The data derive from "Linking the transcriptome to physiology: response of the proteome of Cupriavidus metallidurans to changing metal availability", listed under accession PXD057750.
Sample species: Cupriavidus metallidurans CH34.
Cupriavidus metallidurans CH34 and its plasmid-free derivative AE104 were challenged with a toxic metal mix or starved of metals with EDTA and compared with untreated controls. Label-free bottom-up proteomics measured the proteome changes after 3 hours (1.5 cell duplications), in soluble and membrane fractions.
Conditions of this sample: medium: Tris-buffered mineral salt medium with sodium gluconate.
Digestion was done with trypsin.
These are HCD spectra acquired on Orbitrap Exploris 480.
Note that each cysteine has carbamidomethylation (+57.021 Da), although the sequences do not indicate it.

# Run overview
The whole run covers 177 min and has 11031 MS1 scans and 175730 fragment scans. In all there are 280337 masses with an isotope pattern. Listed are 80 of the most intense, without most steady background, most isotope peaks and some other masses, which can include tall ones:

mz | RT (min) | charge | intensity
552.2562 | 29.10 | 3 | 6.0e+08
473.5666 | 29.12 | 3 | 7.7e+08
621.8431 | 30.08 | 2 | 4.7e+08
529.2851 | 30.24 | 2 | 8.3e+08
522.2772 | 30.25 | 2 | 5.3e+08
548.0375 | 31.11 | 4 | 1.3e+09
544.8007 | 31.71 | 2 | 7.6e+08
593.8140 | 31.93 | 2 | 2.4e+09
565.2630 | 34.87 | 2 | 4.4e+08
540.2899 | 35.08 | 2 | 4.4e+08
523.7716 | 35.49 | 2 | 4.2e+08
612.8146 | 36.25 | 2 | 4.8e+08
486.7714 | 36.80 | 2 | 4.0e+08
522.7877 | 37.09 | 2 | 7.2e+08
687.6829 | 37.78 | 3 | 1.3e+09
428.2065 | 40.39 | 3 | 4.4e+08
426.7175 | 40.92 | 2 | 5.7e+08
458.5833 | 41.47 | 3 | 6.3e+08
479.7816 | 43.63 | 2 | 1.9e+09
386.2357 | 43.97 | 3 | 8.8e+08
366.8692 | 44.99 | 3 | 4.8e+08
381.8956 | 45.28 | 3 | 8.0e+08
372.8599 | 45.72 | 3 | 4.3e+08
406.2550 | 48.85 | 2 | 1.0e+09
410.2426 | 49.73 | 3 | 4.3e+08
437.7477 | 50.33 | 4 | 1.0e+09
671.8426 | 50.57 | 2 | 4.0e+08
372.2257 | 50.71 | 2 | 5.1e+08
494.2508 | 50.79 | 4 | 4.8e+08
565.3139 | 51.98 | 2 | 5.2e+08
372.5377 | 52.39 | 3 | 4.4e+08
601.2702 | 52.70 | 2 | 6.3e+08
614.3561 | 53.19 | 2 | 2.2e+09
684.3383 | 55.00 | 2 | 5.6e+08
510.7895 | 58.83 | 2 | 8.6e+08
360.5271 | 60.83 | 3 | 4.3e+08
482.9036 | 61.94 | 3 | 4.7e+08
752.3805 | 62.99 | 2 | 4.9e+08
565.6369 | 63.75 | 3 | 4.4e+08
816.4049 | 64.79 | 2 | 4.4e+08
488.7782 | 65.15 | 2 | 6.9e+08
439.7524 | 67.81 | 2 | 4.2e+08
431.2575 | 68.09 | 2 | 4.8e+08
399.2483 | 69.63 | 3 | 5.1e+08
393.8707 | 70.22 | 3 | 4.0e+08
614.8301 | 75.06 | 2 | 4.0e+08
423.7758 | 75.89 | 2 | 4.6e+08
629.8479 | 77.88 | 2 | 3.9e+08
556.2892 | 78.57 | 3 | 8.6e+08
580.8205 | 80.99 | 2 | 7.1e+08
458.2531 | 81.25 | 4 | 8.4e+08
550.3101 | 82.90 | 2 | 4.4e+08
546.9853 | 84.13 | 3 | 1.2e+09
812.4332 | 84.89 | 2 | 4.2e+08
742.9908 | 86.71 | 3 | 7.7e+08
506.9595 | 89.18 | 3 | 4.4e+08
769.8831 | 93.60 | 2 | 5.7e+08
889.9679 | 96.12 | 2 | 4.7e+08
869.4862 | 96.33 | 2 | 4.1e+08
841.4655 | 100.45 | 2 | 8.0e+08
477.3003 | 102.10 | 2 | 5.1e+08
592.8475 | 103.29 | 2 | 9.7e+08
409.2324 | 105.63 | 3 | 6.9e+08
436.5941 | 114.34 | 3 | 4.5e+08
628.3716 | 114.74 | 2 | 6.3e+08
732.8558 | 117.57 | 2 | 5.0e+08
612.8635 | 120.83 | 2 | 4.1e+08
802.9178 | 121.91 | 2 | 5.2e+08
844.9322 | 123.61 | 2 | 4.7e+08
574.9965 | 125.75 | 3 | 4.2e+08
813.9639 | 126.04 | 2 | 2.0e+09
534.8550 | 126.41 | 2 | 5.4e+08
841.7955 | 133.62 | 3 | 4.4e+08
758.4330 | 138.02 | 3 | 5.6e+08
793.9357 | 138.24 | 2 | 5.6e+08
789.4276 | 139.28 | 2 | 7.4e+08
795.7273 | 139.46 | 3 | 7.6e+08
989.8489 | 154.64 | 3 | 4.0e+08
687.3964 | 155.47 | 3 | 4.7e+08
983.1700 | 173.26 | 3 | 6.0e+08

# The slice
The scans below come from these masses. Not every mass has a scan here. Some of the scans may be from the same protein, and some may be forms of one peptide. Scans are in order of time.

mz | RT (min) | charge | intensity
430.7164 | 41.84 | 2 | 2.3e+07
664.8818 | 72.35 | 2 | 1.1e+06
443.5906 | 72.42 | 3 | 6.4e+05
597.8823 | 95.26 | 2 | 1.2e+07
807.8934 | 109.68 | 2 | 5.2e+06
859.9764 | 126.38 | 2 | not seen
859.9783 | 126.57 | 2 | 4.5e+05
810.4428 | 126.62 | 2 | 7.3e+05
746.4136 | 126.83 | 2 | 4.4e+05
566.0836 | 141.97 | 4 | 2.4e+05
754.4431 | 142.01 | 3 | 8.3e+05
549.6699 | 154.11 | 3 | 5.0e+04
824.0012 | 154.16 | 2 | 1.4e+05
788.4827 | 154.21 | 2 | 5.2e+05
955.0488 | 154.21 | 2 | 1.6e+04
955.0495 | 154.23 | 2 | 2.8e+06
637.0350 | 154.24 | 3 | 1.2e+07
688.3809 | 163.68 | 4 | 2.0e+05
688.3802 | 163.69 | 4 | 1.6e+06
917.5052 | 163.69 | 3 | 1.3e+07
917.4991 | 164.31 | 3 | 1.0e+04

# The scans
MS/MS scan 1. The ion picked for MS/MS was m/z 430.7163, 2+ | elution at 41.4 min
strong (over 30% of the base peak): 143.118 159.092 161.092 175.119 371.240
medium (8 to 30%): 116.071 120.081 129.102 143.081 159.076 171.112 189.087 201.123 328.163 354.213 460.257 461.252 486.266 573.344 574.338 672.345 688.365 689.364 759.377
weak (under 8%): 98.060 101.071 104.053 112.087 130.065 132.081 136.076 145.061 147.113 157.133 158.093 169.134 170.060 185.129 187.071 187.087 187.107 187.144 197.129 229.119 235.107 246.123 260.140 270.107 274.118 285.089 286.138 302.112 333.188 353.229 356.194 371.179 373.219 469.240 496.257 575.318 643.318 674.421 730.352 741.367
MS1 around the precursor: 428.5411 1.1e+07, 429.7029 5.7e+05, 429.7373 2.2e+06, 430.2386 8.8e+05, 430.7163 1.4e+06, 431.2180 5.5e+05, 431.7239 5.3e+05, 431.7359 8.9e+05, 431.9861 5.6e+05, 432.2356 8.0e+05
Peptide: TSWDPVR - 99%
From: Extra-cytoplasmic Solute Receptor (bug, Q1LLH4)
Peak assignments: 371.240 = y(3), 161.092 = a(2), 175.119 = y(1), 159.092 = imm W, 672.345 = y(5), 486.266 = y(4), 189.087 = b(2), 328.163 = y(5)-NH3^2, 759.377 = y(6), 354.213 = y(3)-NH3, 246.123 = int(SW-CO), 158.093 = y(1)-NH3, 197.129 = int(PV), 169.134 = int(PV-CO), 274.118 = int(SW), 469.240 = y(4)-NH3, 112.087 = imm R-NH3, 353.229 = y(3)-H2O, 302.112 = int(WD), 741.367 = y(6)-H2O

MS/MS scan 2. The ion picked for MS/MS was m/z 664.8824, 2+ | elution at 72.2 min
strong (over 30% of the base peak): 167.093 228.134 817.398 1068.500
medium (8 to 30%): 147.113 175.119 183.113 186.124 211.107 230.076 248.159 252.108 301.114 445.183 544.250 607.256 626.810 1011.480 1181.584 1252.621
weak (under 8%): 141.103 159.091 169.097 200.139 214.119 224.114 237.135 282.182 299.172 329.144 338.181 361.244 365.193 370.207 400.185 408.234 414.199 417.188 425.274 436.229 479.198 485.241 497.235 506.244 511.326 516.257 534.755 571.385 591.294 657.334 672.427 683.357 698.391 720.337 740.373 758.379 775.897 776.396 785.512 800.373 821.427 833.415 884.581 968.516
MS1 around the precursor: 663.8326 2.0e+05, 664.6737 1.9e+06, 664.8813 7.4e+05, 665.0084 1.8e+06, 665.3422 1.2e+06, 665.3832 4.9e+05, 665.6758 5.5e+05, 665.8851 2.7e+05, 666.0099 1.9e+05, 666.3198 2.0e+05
Peptide: SGYHVITPLLTK - 90%
From: Extra-cytoplasmic Solute Receptor (bug, Q1LLH4)
Peak assignments: 544.250 = b(5), 445.183 = b(4), 248.159 = y(2), 147.113 = y(1), 571.385 = y(5), 758.379 = b(7), 417.188 = a(4), 657.334 = b(6), 884.581 = y(8), 511.326 = y(9)^2, 785.512 = y(7), 968.516 = b(9), 516.257 = a(5), 672.427 = y(6), 361.244 = y(3), 740.373 = b(7)-H2O

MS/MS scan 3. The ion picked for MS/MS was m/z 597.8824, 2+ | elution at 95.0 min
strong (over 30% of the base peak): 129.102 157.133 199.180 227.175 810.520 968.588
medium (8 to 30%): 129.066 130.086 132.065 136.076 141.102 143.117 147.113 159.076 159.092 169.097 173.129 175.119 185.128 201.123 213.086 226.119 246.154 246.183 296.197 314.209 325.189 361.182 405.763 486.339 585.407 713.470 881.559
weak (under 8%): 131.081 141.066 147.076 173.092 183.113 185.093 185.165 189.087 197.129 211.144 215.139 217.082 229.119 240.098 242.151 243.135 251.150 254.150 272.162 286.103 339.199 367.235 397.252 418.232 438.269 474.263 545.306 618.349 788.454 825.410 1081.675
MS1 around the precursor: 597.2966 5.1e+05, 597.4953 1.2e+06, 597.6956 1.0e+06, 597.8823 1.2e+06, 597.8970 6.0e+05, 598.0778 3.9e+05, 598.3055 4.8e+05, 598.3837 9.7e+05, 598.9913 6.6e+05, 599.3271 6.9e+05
Peptide: LLSAPQVLVVR - 99%
From: Extra-cytoplasmic Solute Receptor (bug, Q1LLH4)
Peak assignments: 810.520 = y(7), 968.588 = y(9), 199.180 = a(2), 227.175 = b(2), 175.119 = y(1), 405.763 = y(7)^2, 296.197 = b(3)-H2O, 226.119 = int(PQ), 881.559 = y(8), 585.407 = y(5), 314.209 = b(3), 325.189 = int(PQV), 169.097 = int(AP), 713.470 = y(6), 201.123 = int(LS), 141.102 = int(AP-CO), 173.129 = int(LS-CO), 486.339 = y(4), 159.076 = int(SA), 131.081 = int(SA-CO), 438.269 = int(PQVL), 254.150 = int(LSA-H2O), 1081.675 = y(10), 367.235 = b(4)-H2O, 183.113 = int(LS-H2O), 272.162 = int(LSA), 141.066 = int(SA-H2O), 397.252 = y(7)-NH3^2

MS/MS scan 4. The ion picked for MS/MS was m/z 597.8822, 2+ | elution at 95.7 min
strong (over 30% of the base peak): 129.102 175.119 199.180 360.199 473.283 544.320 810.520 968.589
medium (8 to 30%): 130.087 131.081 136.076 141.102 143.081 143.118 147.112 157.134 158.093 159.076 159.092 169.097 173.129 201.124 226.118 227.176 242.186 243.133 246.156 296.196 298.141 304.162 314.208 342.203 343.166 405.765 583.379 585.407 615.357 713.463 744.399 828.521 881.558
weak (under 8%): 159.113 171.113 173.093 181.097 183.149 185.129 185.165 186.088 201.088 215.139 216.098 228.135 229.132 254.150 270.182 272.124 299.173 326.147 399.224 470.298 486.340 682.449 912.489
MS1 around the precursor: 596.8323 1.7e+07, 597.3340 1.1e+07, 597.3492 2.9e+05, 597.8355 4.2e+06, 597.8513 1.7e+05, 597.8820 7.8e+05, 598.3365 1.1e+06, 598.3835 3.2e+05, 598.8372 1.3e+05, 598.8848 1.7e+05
Same precursor as scan 3. Recurring here: that scan's y(1), y(4), y(5), y(6), y(7), y(7)^2, y(8) and y(9).
Peptide: LLSAPQVLVVR - 99%
From: Extra-cytoplasmic Solute Receptor (bug, Q1LLH4)
Peak assignments: 810.520 = y(7), 968.589 = y(9), 199.180 = a(2), 175.119 = y(1), 227.176 = b(2), 405.765 = y(7)^2, 296.196 = b(3)-H2O, 585.407 = y(5), 881.558 = y(8), 158.093 = y(1)-NH3, 314.208 = b(3), 713.463 = y(6), 486.340 = y(4)

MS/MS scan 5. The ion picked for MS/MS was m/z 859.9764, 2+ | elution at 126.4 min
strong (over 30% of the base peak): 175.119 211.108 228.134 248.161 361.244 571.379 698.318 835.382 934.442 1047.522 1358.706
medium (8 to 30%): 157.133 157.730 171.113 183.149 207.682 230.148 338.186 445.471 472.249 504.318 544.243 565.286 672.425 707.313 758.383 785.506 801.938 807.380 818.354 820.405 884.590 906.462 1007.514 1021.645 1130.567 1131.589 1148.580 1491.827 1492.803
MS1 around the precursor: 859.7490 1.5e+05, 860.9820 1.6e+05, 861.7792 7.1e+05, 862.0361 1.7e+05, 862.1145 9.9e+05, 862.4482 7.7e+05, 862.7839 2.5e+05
Relative to scan 2, this peptide measures about 390.19 Da heavier. The peaks in common include scan 2's y(2), y(3), y(5), y(6), y(7) and y(8). Shifted by that mass: scan 2's b(4) to 835.382 (b(7) here), b(5) to 934.442 (b(8) here), b(6) to 1047.522 (b(9) here), b(7) to 1148.580 (b(10) here), b(9) to 1358.706 (b(12) here).
Peptide: VQYSGYHVITPLLTK - 99%
From: Extra-cytoplasmic Solute Receptor (bug, Q1LLH4)
Peak assignments: 228.134 = b(2), 248.161 = y(2), 571.379 = y(5), 1047.522 = b(9), 835.382 = b(7), 934.442 = b(8), 698.318 = b(6), 1358.706 = b(12), 361.244 = y(3), 211.108 = b(2)-NH3, 1491.827 = y(13), 884.590 = y(8), 785.506 = y(7), 672.425 = y(6), 1130.567 = b(10)-H2O, 1021.645 = y(9), 807.380 = a(7), 818.354 = b(7)-NH3, 230.148 = y(2)-H2O, 801.938 = y(14)-NH3^2, 1148.580 = b(10)

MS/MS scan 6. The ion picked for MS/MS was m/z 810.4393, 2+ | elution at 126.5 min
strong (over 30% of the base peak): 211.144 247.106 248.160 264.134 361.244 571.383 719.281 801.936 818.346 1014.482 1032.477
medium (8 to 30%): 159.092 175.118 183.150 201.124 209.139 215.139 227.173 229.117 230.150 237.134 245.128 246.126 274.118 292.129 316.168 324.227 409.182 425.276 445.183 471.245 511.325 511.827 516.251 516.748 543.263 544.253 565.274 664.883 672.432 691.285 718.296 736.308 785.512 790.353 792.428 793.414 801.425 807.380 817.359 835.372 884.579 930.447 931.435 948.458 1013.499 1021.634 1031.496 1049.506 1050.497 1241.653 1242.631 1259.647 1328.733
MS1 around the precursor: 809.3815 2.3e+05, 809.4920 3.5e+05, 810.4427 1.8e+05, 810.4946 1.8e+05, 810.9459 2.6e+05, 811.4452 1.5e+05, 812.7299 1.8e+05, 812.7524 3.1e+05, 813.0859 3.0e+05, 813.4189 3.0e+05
Compared with scan 5, this peptide measures about 99.07 Da lighter. Recurring here: scan 5's y(2), y(3), y(5), y(6), y(7), y(8) and y(9). Moved by the same mass: scan 5's b(7) to 736.308 (b(6) here), b(8) to 835.372 (b(7) here), b(9) to 948.458 (b(8) here), b(10) to 1049.506 (b(9) here), b(12) to 1259.647 (b(11) here).
Peptide: QYSGYHVITPLLTK - 99%
From: Extra-cytoplasmic Solute Receptor (bug, Q1LLH4)
Peak assignments: 248.160 = y(2), 571.383 = y(5), 719.281 = b(6)-NH3, 264.134 = a(2), 361.244 = y(3), 1032.477 = b(9)-NH3, 818.346 = b(7)-NH3, 801.936 = prec-NH3^2, 211.144 = int(PL), 931.435 = b(8)-NH3, 672.432 = y(6), 736.308 = b(6), 292.129 = b(2), 785.512 = y(7), 835.372 = b(7), 1021.634 = y(9), 230.150 = y(2)-H2O, 817.359 = b(7)-H2O, 884.579 = y(8), 801.425 = prec-H2O^2, 183.150 = int(PL-CO), 565.274 = b(10)-NH3^2, 274.118 = b(2)-H2O, 1049.506 = b(9), 807.380 = a(7), 324.227 = int(PLL), 425.276 = int(ITPL), 237.134 = int(HV), 1242.631 = b(11)-NH3, 718.296 = b(6)-H2O, 1259.647 = b(11), 1031.496 = b(9)-H2O, 664.883 = y(12)^2, 930.447 = b(8)-H2O, 445.183 = int(SGYH), 516.748 = b(9)-NH3^2, 948.458 = b(8), 227.173 = int(LL), 215.139 = int(IT), 516.251 = b(9)-H2O^2, 511.325 = y(9)^2, 209.139 = int(HV-CO), 409.182 = b(7)-H2O^2

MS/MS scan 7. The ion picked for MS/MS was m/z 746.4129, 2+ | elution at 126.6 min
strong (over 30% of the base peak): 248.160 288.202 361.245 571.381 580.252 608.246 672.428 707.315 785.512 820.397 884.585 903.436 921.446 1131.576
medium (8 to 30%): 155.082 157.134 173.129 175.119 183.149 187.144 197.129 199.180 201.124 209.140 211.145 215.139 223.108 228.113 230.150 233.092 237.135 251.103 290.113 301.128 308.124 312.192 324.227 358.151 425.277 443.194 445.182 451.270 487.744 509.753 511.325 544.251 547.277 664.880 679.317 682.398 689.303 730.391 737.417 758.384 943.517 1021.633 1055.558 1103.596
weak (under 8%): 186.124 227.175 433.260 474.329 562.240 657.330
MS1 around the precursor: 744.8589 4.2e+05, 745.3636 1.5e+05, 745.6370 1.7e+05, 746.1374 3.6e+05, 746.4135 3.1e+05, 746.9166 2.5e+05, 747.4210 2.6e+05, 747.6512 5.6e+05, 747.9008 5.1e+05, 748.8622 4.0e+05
Relative to scan 6, this peptide measures about 128.05 Da lighter. Recurring here: that scan's y(3), y(5), y(6), y(7), y(8), y(9), y(9)^2 and y(12)^2. Moved by the same mass: scan 6's b(6) to 608.246 (b(5) here), b(7) to 707.315 (b(6) here), b(8) to 820.397 (b(7) here), b(9) to 921.446 (b(8) here), b(11) to 1131.576 (b(10) here).
Peptide: YSGYHVITPLLTK - 99%
From: Extra-cytoplasmic Solute Receptor (bug, Q1LLH4)
Peak assignments: 248.160 = y(2), 571.381 = y(5), 608.246 = b(5), 707.315 = b(6), 921.446 = b(8), 580.252 = a(5), 884.585 = y(8), 820.397 = b(7), 1131.576 = b(10), 785.512 = y(7), 672.428 = y(6), 361.245 = y(3), 903.436 = b(8)-H2O, 679.317 = a(6), 230.150 = y(2)-H2O, 511.325 = y(9)^2, 290.113 = b(3)-H2O, 237.135 = int(HV), 199.180 = int(LL-CO), 1021.633 = y(9), 209.140 = int(HV-CO), 183.149 = int(PL-CO), 211.145 = int(PL), 215.139 = int(IT), 308.124 = b(3), 301.128 = int(YH), 425.277 = int(ITPL), 358.151 = int(GYH), 251.103 = b(2), 509.753 = b(9)^2, 324.227 = int(PLL), 445.182 = int(SGYH), 664.880 = y(12)^2, 223.108 = a(2), 197.129 = int(IT-H2O), 689.303 = b(6)-H2O, 312.192 = int(ITP), 187.144 = int(IT-CO), 233.092 = b(2)-H2O, 227.175 = int(LL), 474.329 = y(4)

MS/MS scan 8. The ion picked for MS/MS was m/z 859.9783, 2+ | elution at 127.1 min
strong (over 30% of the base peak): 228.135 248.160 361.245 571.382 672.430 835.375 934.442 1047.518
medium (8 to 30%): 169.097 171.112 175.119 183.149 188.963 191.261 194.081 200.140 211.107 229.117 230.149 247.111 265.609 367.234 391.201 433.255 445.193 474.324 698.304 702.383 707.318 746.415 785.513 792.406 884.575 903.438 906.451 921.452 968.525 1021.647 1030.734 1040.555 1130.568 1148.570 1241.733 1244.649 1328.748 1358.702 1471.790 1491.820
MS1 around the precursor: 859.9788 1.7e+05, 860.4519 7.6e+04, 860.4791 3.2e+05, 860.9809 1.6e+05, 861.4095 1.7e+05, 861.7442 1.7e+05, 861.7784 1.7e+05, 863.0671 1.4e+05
Same precursor as scan 5. The peaks in common include that scan's y(2), y(3), y(5), y(6), y(7), y(8), y(9) and y(13).
Peptide: VQYSGYHVITPLLTK - 99%
From: Extra-cytoplasmic Solute Receptor (bug, Q1LLH4)
Peak assignments: 228.135 = b(2), 248.160 = y(2), 571.382 = y(5), 934.442 = b(8), 835.375 = b(7), 1047.518 = b(9), 672.430 = y(6), 361.245 = y(3), 785.513 = y(7), 1021.647 = y(9), 211.107 = b(2)-NH3, 1130.568 = b(10)-H2O, 884.575 = y(8), 230.149 = y(2)-H2O, 1148.570 = b(10), 391.201 = b(3), 1491.820 = y(13), 1241.733 = y(11), 906.451 = a(8), 1358.702 = b(12), 1471.790 = b(13), 698.304 = b(6), 1328.748 = y(12), 746.415 = y(13)^2, 474.324 = y(4), 200.140 = a(2)

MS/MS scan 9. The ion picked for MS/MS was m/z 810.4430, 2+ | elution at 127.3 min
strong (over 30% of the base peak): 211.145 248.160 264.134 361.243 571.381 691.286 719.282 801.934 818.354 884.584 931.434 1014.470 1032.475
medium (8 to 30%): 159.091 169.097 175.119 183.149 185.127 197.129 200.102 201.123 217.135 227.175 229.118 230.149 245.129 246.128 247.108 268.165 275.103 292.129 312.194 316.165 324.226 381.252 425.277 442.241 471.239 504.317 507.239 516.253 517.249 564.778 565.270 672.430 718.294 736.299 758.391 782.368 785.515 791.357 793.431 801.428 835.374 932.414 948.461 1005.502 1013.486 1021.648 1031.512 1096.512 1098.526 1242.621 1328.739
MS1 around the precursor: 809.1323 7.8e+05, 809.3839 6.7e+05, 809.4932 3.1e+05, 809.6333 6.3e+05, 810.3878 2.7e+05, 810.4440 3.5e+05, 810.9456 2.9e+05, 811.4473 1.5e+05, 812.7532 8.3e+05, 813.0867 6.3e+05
Same precursor as scan 6. Recurring here: that scan's b(8), y(2), y(3), y(5), y(6), y(7), y(8) and y(9).
Peptide: QYSGYHVITPLLTK - 99%
From: Extra-cytoplasmic Solute Receptor (bug, Q1LLH4)
Peak assignments: 248.160 = y(2), 571.381 = y(5), 719.282 = b(6)-NH3, 818.354 = b(7)-NH3, 801.934 = prec-NH3^2, 1032.475 = b(9)-NH3, 931.434 = b(8)-NH3, 361.243 = y(3), 211.145 = int(PL), 884.584 = y(8), 264.134 = a(2), 785.515 = y(7), 801.428 = prec-H2O^2, 183.149 = int(PL-CO), 835.374 = b(7), 227.175 = int(LL), 672.430 = y(6), 1021.648 = y(9), 736.299 = b(6), 948.461 = b(8), 1242.621 = b(11)-NH3, 230.149 = y(2)-H2O, 292.129 = b(2), 1328.739 = y(12), 425.277 = int(ITPL), 565.270 = b(10)-NH3^2, 516.253 = b(9)-H2O^2, 324.226 = int(PLL), 1031.512 = b(9)-H2O, 312.194 = int(ITP), 718.294 = b(6)-H2O, 275.103 = b(2)-NH3, 564.778 = b(10)-H2O^2

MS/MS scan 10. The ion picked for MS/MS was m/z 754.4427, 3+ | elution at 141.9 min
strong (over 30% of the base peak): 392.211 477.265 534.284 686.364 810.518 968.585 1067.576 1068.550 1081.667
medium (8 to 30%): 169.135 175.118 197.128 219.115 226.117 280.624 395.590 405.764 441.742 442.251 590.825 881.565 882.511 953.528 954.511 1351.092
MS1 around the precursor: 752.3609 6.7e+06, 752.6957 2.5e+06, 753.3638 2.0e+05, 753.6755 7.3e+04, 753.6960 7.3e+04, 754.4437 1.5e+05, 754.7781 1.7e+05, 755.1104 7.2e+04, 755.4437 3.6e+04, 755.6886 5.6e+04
Compared with scan 3, the neutral mass is about 1066.56 Da heavier. Shared peaks include scan 3's y(1), y(7), y(7)^2, y(8), y(9) and y(10).
Peptide: PVRDFAPVANLLSAPQVLVVR - 99%
From: Extra-cytoplasmic Solute Receptor (bug, Q1LLH4)
Peak assignments: 810.518 = y(7), 968.585 = y(9), 1081.667 = y(10), 686.364 = b(6), 534.284 = b(10)^2, 392.211 = b(7)^2, 477.265 = b(9)^2, 1067.576 = b(10), 441.742 = b(8)^2, 590.825 = b(11)^2, 881.565 = y(8), 953.528 = b(9), 169.135 = a(2), 175.118 = y(1), 226.117 = b(4)-NH3^2, 405.764 = y(7)^2, 197.128 = b(2)

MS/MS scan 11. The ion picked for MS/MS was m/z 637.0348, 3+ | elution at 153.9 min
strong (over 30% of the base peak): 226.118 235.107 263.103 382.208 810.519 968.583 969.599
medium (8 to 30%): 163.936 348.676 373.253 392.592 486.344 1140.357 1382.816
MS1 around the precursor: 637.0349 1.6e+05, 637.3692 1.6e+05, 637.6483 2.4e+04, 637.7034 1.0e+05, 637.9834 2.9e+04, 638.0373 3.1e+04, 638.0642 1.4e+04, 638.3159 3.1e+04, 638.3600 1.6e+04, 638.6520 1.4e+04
Against scan 3, the neutral mass is about 714.33 Da heavier. Recurring here: that scan's y(4), y(7) and y(9).
Peptide: DFAPVANLLSAPQVLVVR - 90%
From: Extra-cytoplasmic Solute Receptor (bug, Q1LLH4)
Peak assignments: 235.107 = a(2), 810.519 = y(7), 968.583 = y(9), 263.103 = b(2), 382.208 = int(PVAN), 226.118 = int(PQ), 486.344 = y(4), 373.253 = y(3)

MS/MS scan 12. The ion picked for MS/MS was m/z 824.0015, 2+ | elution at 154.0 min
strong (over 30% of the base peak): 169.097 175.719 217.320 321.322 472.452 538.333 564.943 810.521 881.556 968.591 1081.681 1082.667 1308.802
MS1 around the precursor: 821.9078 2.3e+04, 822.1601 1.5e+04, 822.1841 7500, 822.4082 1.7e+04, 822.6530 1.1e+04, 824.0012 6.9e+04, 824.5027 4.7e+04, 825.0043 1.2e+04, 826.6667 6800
Against scan 3, the neutral mass is about 452.24 Da heavier. The peaks in common include that scan's y(7), y(8), y(9) and y(10).
Peptide: APVANLLSAPQVLVVR - 90%
From: Extra-cytoplasmic Solute Receptor (bug, Q1LLH4)
Peak assignments: 968.591 = y(9), 810.521 = y(7), 1081.681 = y(10), 1308.802 = y(12), 881.556 = y(8), 169.097 = b(2)

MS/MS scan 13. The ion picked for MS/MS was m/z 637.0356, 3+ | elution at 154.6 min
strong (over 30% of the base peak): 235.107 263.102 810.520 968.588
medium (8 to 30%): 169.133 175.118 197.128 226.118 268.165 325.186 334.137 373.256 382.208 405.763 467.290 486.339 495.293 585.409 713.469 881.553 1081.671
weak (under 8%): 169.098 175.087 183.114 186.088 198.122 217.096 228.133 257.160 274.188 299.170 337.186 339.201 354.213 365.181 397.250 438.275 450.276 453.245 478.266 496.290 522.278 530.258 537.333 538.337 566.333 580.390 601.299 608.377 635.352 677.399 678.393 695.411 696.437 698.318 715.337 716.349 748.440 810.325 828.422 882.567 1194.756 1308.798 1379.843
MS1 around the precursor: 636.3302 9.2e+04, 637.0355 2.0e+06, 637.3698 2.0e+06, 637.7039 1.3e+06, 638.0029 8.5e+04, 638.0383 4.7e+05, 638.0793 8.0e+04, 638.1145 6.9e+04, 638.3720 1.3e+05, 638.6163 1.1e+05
The same precursor as scan 11. Shared peaks include that scan's b(2), y(3), y(4), y(7) and y(9).
Peptide: DFAPVANLLSAPQVLVVR - 99%
From: Extra-cytoplasmic Solute Receptor (bug, Q1LLH4)
Peak assignments: 235.107 = a(2), 810.520 = y(7), 968.588 = y(9), 263.102 = b(2), 585.409 = y(5), 405.763 = y(7)^2, 382.208 = int(PVAN), 226.118 = int(PQ), 1081.671 = y(10), 495.293 = int(PVANL), 169.133 = int(PV-CO), 881.553 = y(8), 486.339 = y(4), 268.165 = int(APV), 175.118 = y(1), 197.128 = int(PV), 713.469 = y(6), 325.186 = int(PQV), 334.137 = b(3), 373.256 = y(3), 715.337 = b(7), 1379.843 = y(13), 299.170 = int(ANL), 828.422 = b(8), 397.250 = y(7)-NH3^2, 274.188 = y(2), 186.088 = int(AN), 1194.756 = y(11), 696.437 = y(6)-NH3, 1308.798 = y(12), 608.377 = int(PVANLL), 228.133 = int(NL), 257.160 = y(2)-NH3, 601.299 = b(6), 339.201 = int(APVA), 198.122 = int(PQ-CO), 530.258 = b(5), 169.098 = int(AP), 698.318 = b(7)-NH3

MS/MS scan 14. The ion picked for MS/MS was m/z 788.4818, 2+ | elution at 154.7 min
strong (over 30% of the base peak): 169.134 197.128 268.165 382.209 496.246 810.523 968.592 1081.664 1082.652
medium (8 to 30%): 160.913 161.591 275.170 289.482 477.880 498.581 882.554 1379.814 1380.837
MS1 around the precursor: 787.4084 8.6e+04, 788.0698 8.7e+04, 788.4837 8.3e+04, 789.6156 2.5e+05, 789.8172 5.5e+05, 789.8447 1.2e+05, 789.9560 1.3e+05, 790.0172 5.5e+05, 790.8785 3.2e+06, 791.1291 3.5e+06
Relative to scan 12, the neutral mass is about 71.04 Da lighter. Shared peaks include that scan's y(7), y(9) and y(10).
Peptide: PVANLLSAPQVLVVR - 90%
From: Extra-cytoplasmic Solute Receptor (bug, Q1LLH4)
Peak assignments: 968.592 = y(9), 1081.664 = y(10), 810.523 = y(7), 169.134 = a(2), 382.209 = b(4), 268.165 = b(3), 197.128 = b(2), 1379.814 = y(13)

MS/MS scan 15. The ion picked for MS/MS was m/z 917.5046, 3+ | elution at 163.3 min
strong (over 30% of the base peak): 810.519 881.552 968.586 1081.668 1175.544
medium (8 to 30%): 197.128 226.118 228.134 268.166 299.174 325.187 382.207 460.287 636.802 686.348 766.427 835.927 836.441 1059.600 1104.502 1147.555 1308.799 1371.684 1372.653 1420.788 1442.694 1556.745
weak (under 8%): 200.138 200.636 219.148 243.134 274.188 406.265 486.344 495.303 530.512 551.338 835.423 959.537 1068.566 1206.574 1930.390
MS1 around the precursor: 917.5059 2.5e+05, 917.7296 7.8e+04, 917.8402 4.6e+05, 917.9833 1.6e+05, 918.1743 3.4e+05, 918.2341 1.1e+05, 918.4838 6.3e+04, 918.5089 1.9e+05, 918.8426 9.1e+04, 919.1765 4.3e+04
Relative to scan 10, this peptide measures about 489.19 Da heavier. The peaks in common include scan 10's y(7), y(8), y(9) and y(10). Moved by the same mass, divided by the ion's charge: scan 10's b(6) to 1175.544 (b(10) here), b(7)^2 to 636.802 (b(11)^2 here), b(8)^2 to 686.348 (b(12)^2 here), b(9) to 1442.694 (b(13) here), b(10) to 1556.745 (b(14) here).
Peptide: TSWDPVRDFAPVANLLSAPQVLVVR - 99%
From: Extra-cytoplasmic Solute Receptor (bug, Q1LLH4)
Peak assignments: 968.586 = y(9), 810.519 = y(7), 1175.544 = b(10), 1081.668 = y(10), 881.552 = y(8), 382.207 = int(PVAN), 197.128 = int(PV), 686.348 = b(12)^2, 268.166 = int(APV), 1371.684 = b(12), 226.118 = int(PQ), 228.134 = int(NL), 835.927 = b(15)^2 isotope, 1556.745 = b(14), 636.802 = b(11)^2, 1147.555 = a(10), 1442.694 = b(13), 1308.799 = y(12), 1104.502 = b(9), 325.187 = int(PQV), 200.138 = int(NL-CO), 486.344 = y(4), 835.423 = b(15)^2, 274.188 = y(2)

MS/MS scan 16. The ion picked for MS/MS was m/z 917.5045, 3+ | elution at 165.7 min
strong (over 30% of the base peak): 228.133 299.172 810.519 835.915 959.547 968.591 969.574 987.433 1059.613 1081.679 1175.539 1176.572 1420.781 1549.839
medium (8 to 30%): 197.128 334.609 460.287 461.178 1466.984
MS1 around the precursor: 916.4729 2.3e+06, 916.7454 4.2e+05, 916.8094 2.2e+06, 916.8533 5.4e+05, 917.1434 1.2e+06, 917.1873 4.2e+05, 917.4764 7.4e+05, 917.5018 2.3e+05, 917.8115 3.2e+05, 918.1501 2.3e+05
The same precursor as scan 15, but 2 min later. The peaks in common include that scan's b(10), y(7), y(9) and y(10).
Peptide: TSWDPVRDFAPVANLLSAPQVLVVR - 60%
From: Extra-cytoplasmic Solute Receptor (bug, Q1LLH4), if the peptide is right
Peak assignments: 810.519 = y(7), 968.591 = y(9), 1175.539 = b(10), 1081.679 = y(10), 299.172 = int(ANL)

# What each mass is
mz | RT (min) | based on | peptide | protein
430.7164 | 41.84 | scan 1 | TSWDPVR | bug
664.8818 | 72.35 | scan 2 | SGYHVITPLLTK | bug
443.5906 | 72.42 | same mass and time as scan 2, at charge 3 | SGYHVITPLLTK | bug
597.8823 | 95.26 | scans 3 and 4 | LLSAPQVLVVR | bug
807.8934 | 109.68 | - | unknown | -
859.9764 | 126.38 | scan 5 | VQYSGYHVITPLLTK | bug
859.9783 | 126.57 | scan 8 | VQYSGYHVITPLLTK | bug
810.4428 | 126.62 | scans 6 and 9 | QYSGYHVITPLLTK | bug
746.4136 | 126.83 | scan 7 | YSGYHVITPLLTK | bug
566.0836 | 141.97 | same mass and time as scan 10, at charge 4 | PVRDFAPVANLLSAPQVLVVR | bug
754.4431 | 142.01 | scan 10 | PVRDFAPVANLLSAPQVLVVR | bug
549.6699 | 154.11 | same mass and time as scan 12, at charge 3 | APVANLLSAPQVLVVR | bug
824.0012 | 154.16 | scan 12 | APVANLLSAPQVLVVR | bug
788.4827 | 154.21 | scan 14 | PVANLLSAPQVLVVR | bug
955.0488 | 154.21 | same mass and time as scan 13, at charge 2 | DFAPVANLLSAPQVLVVR | bug
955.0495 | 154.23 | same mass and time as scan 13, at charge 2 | DFAPVANLLSAPQVLVVR | bug
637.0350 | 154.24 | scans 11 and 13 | DFAPVANLLSAPQVLVVR | bug
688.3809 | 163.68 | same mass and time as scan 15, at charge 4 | TSWDPVRDFAPVANLLSAPQVLVVR | bug
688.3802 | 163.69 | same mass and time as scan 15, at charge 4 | TSWDPVRDFAPVANLLSAPQVLVVR | bug
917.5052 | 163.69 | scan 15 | TSWDPVRDFAPVANLLSAPQVLVVR | bug
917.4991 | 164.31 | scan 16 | TSWDPVRDFAPVANLLSAPQVLVVR (uncertain) | bug, if the peptide is right

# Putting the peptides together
- Scans 1, 2, 3, 4, 5, 6, 7, 8, 9, 10, 11, 12, 13, 14 and 15: 11 peptides of Extra-cytoplasmic Solute Receptor (bug, Q1LLH4). These scans cover residues 95-134 of its 326 residues. Scan 16 may belong here too.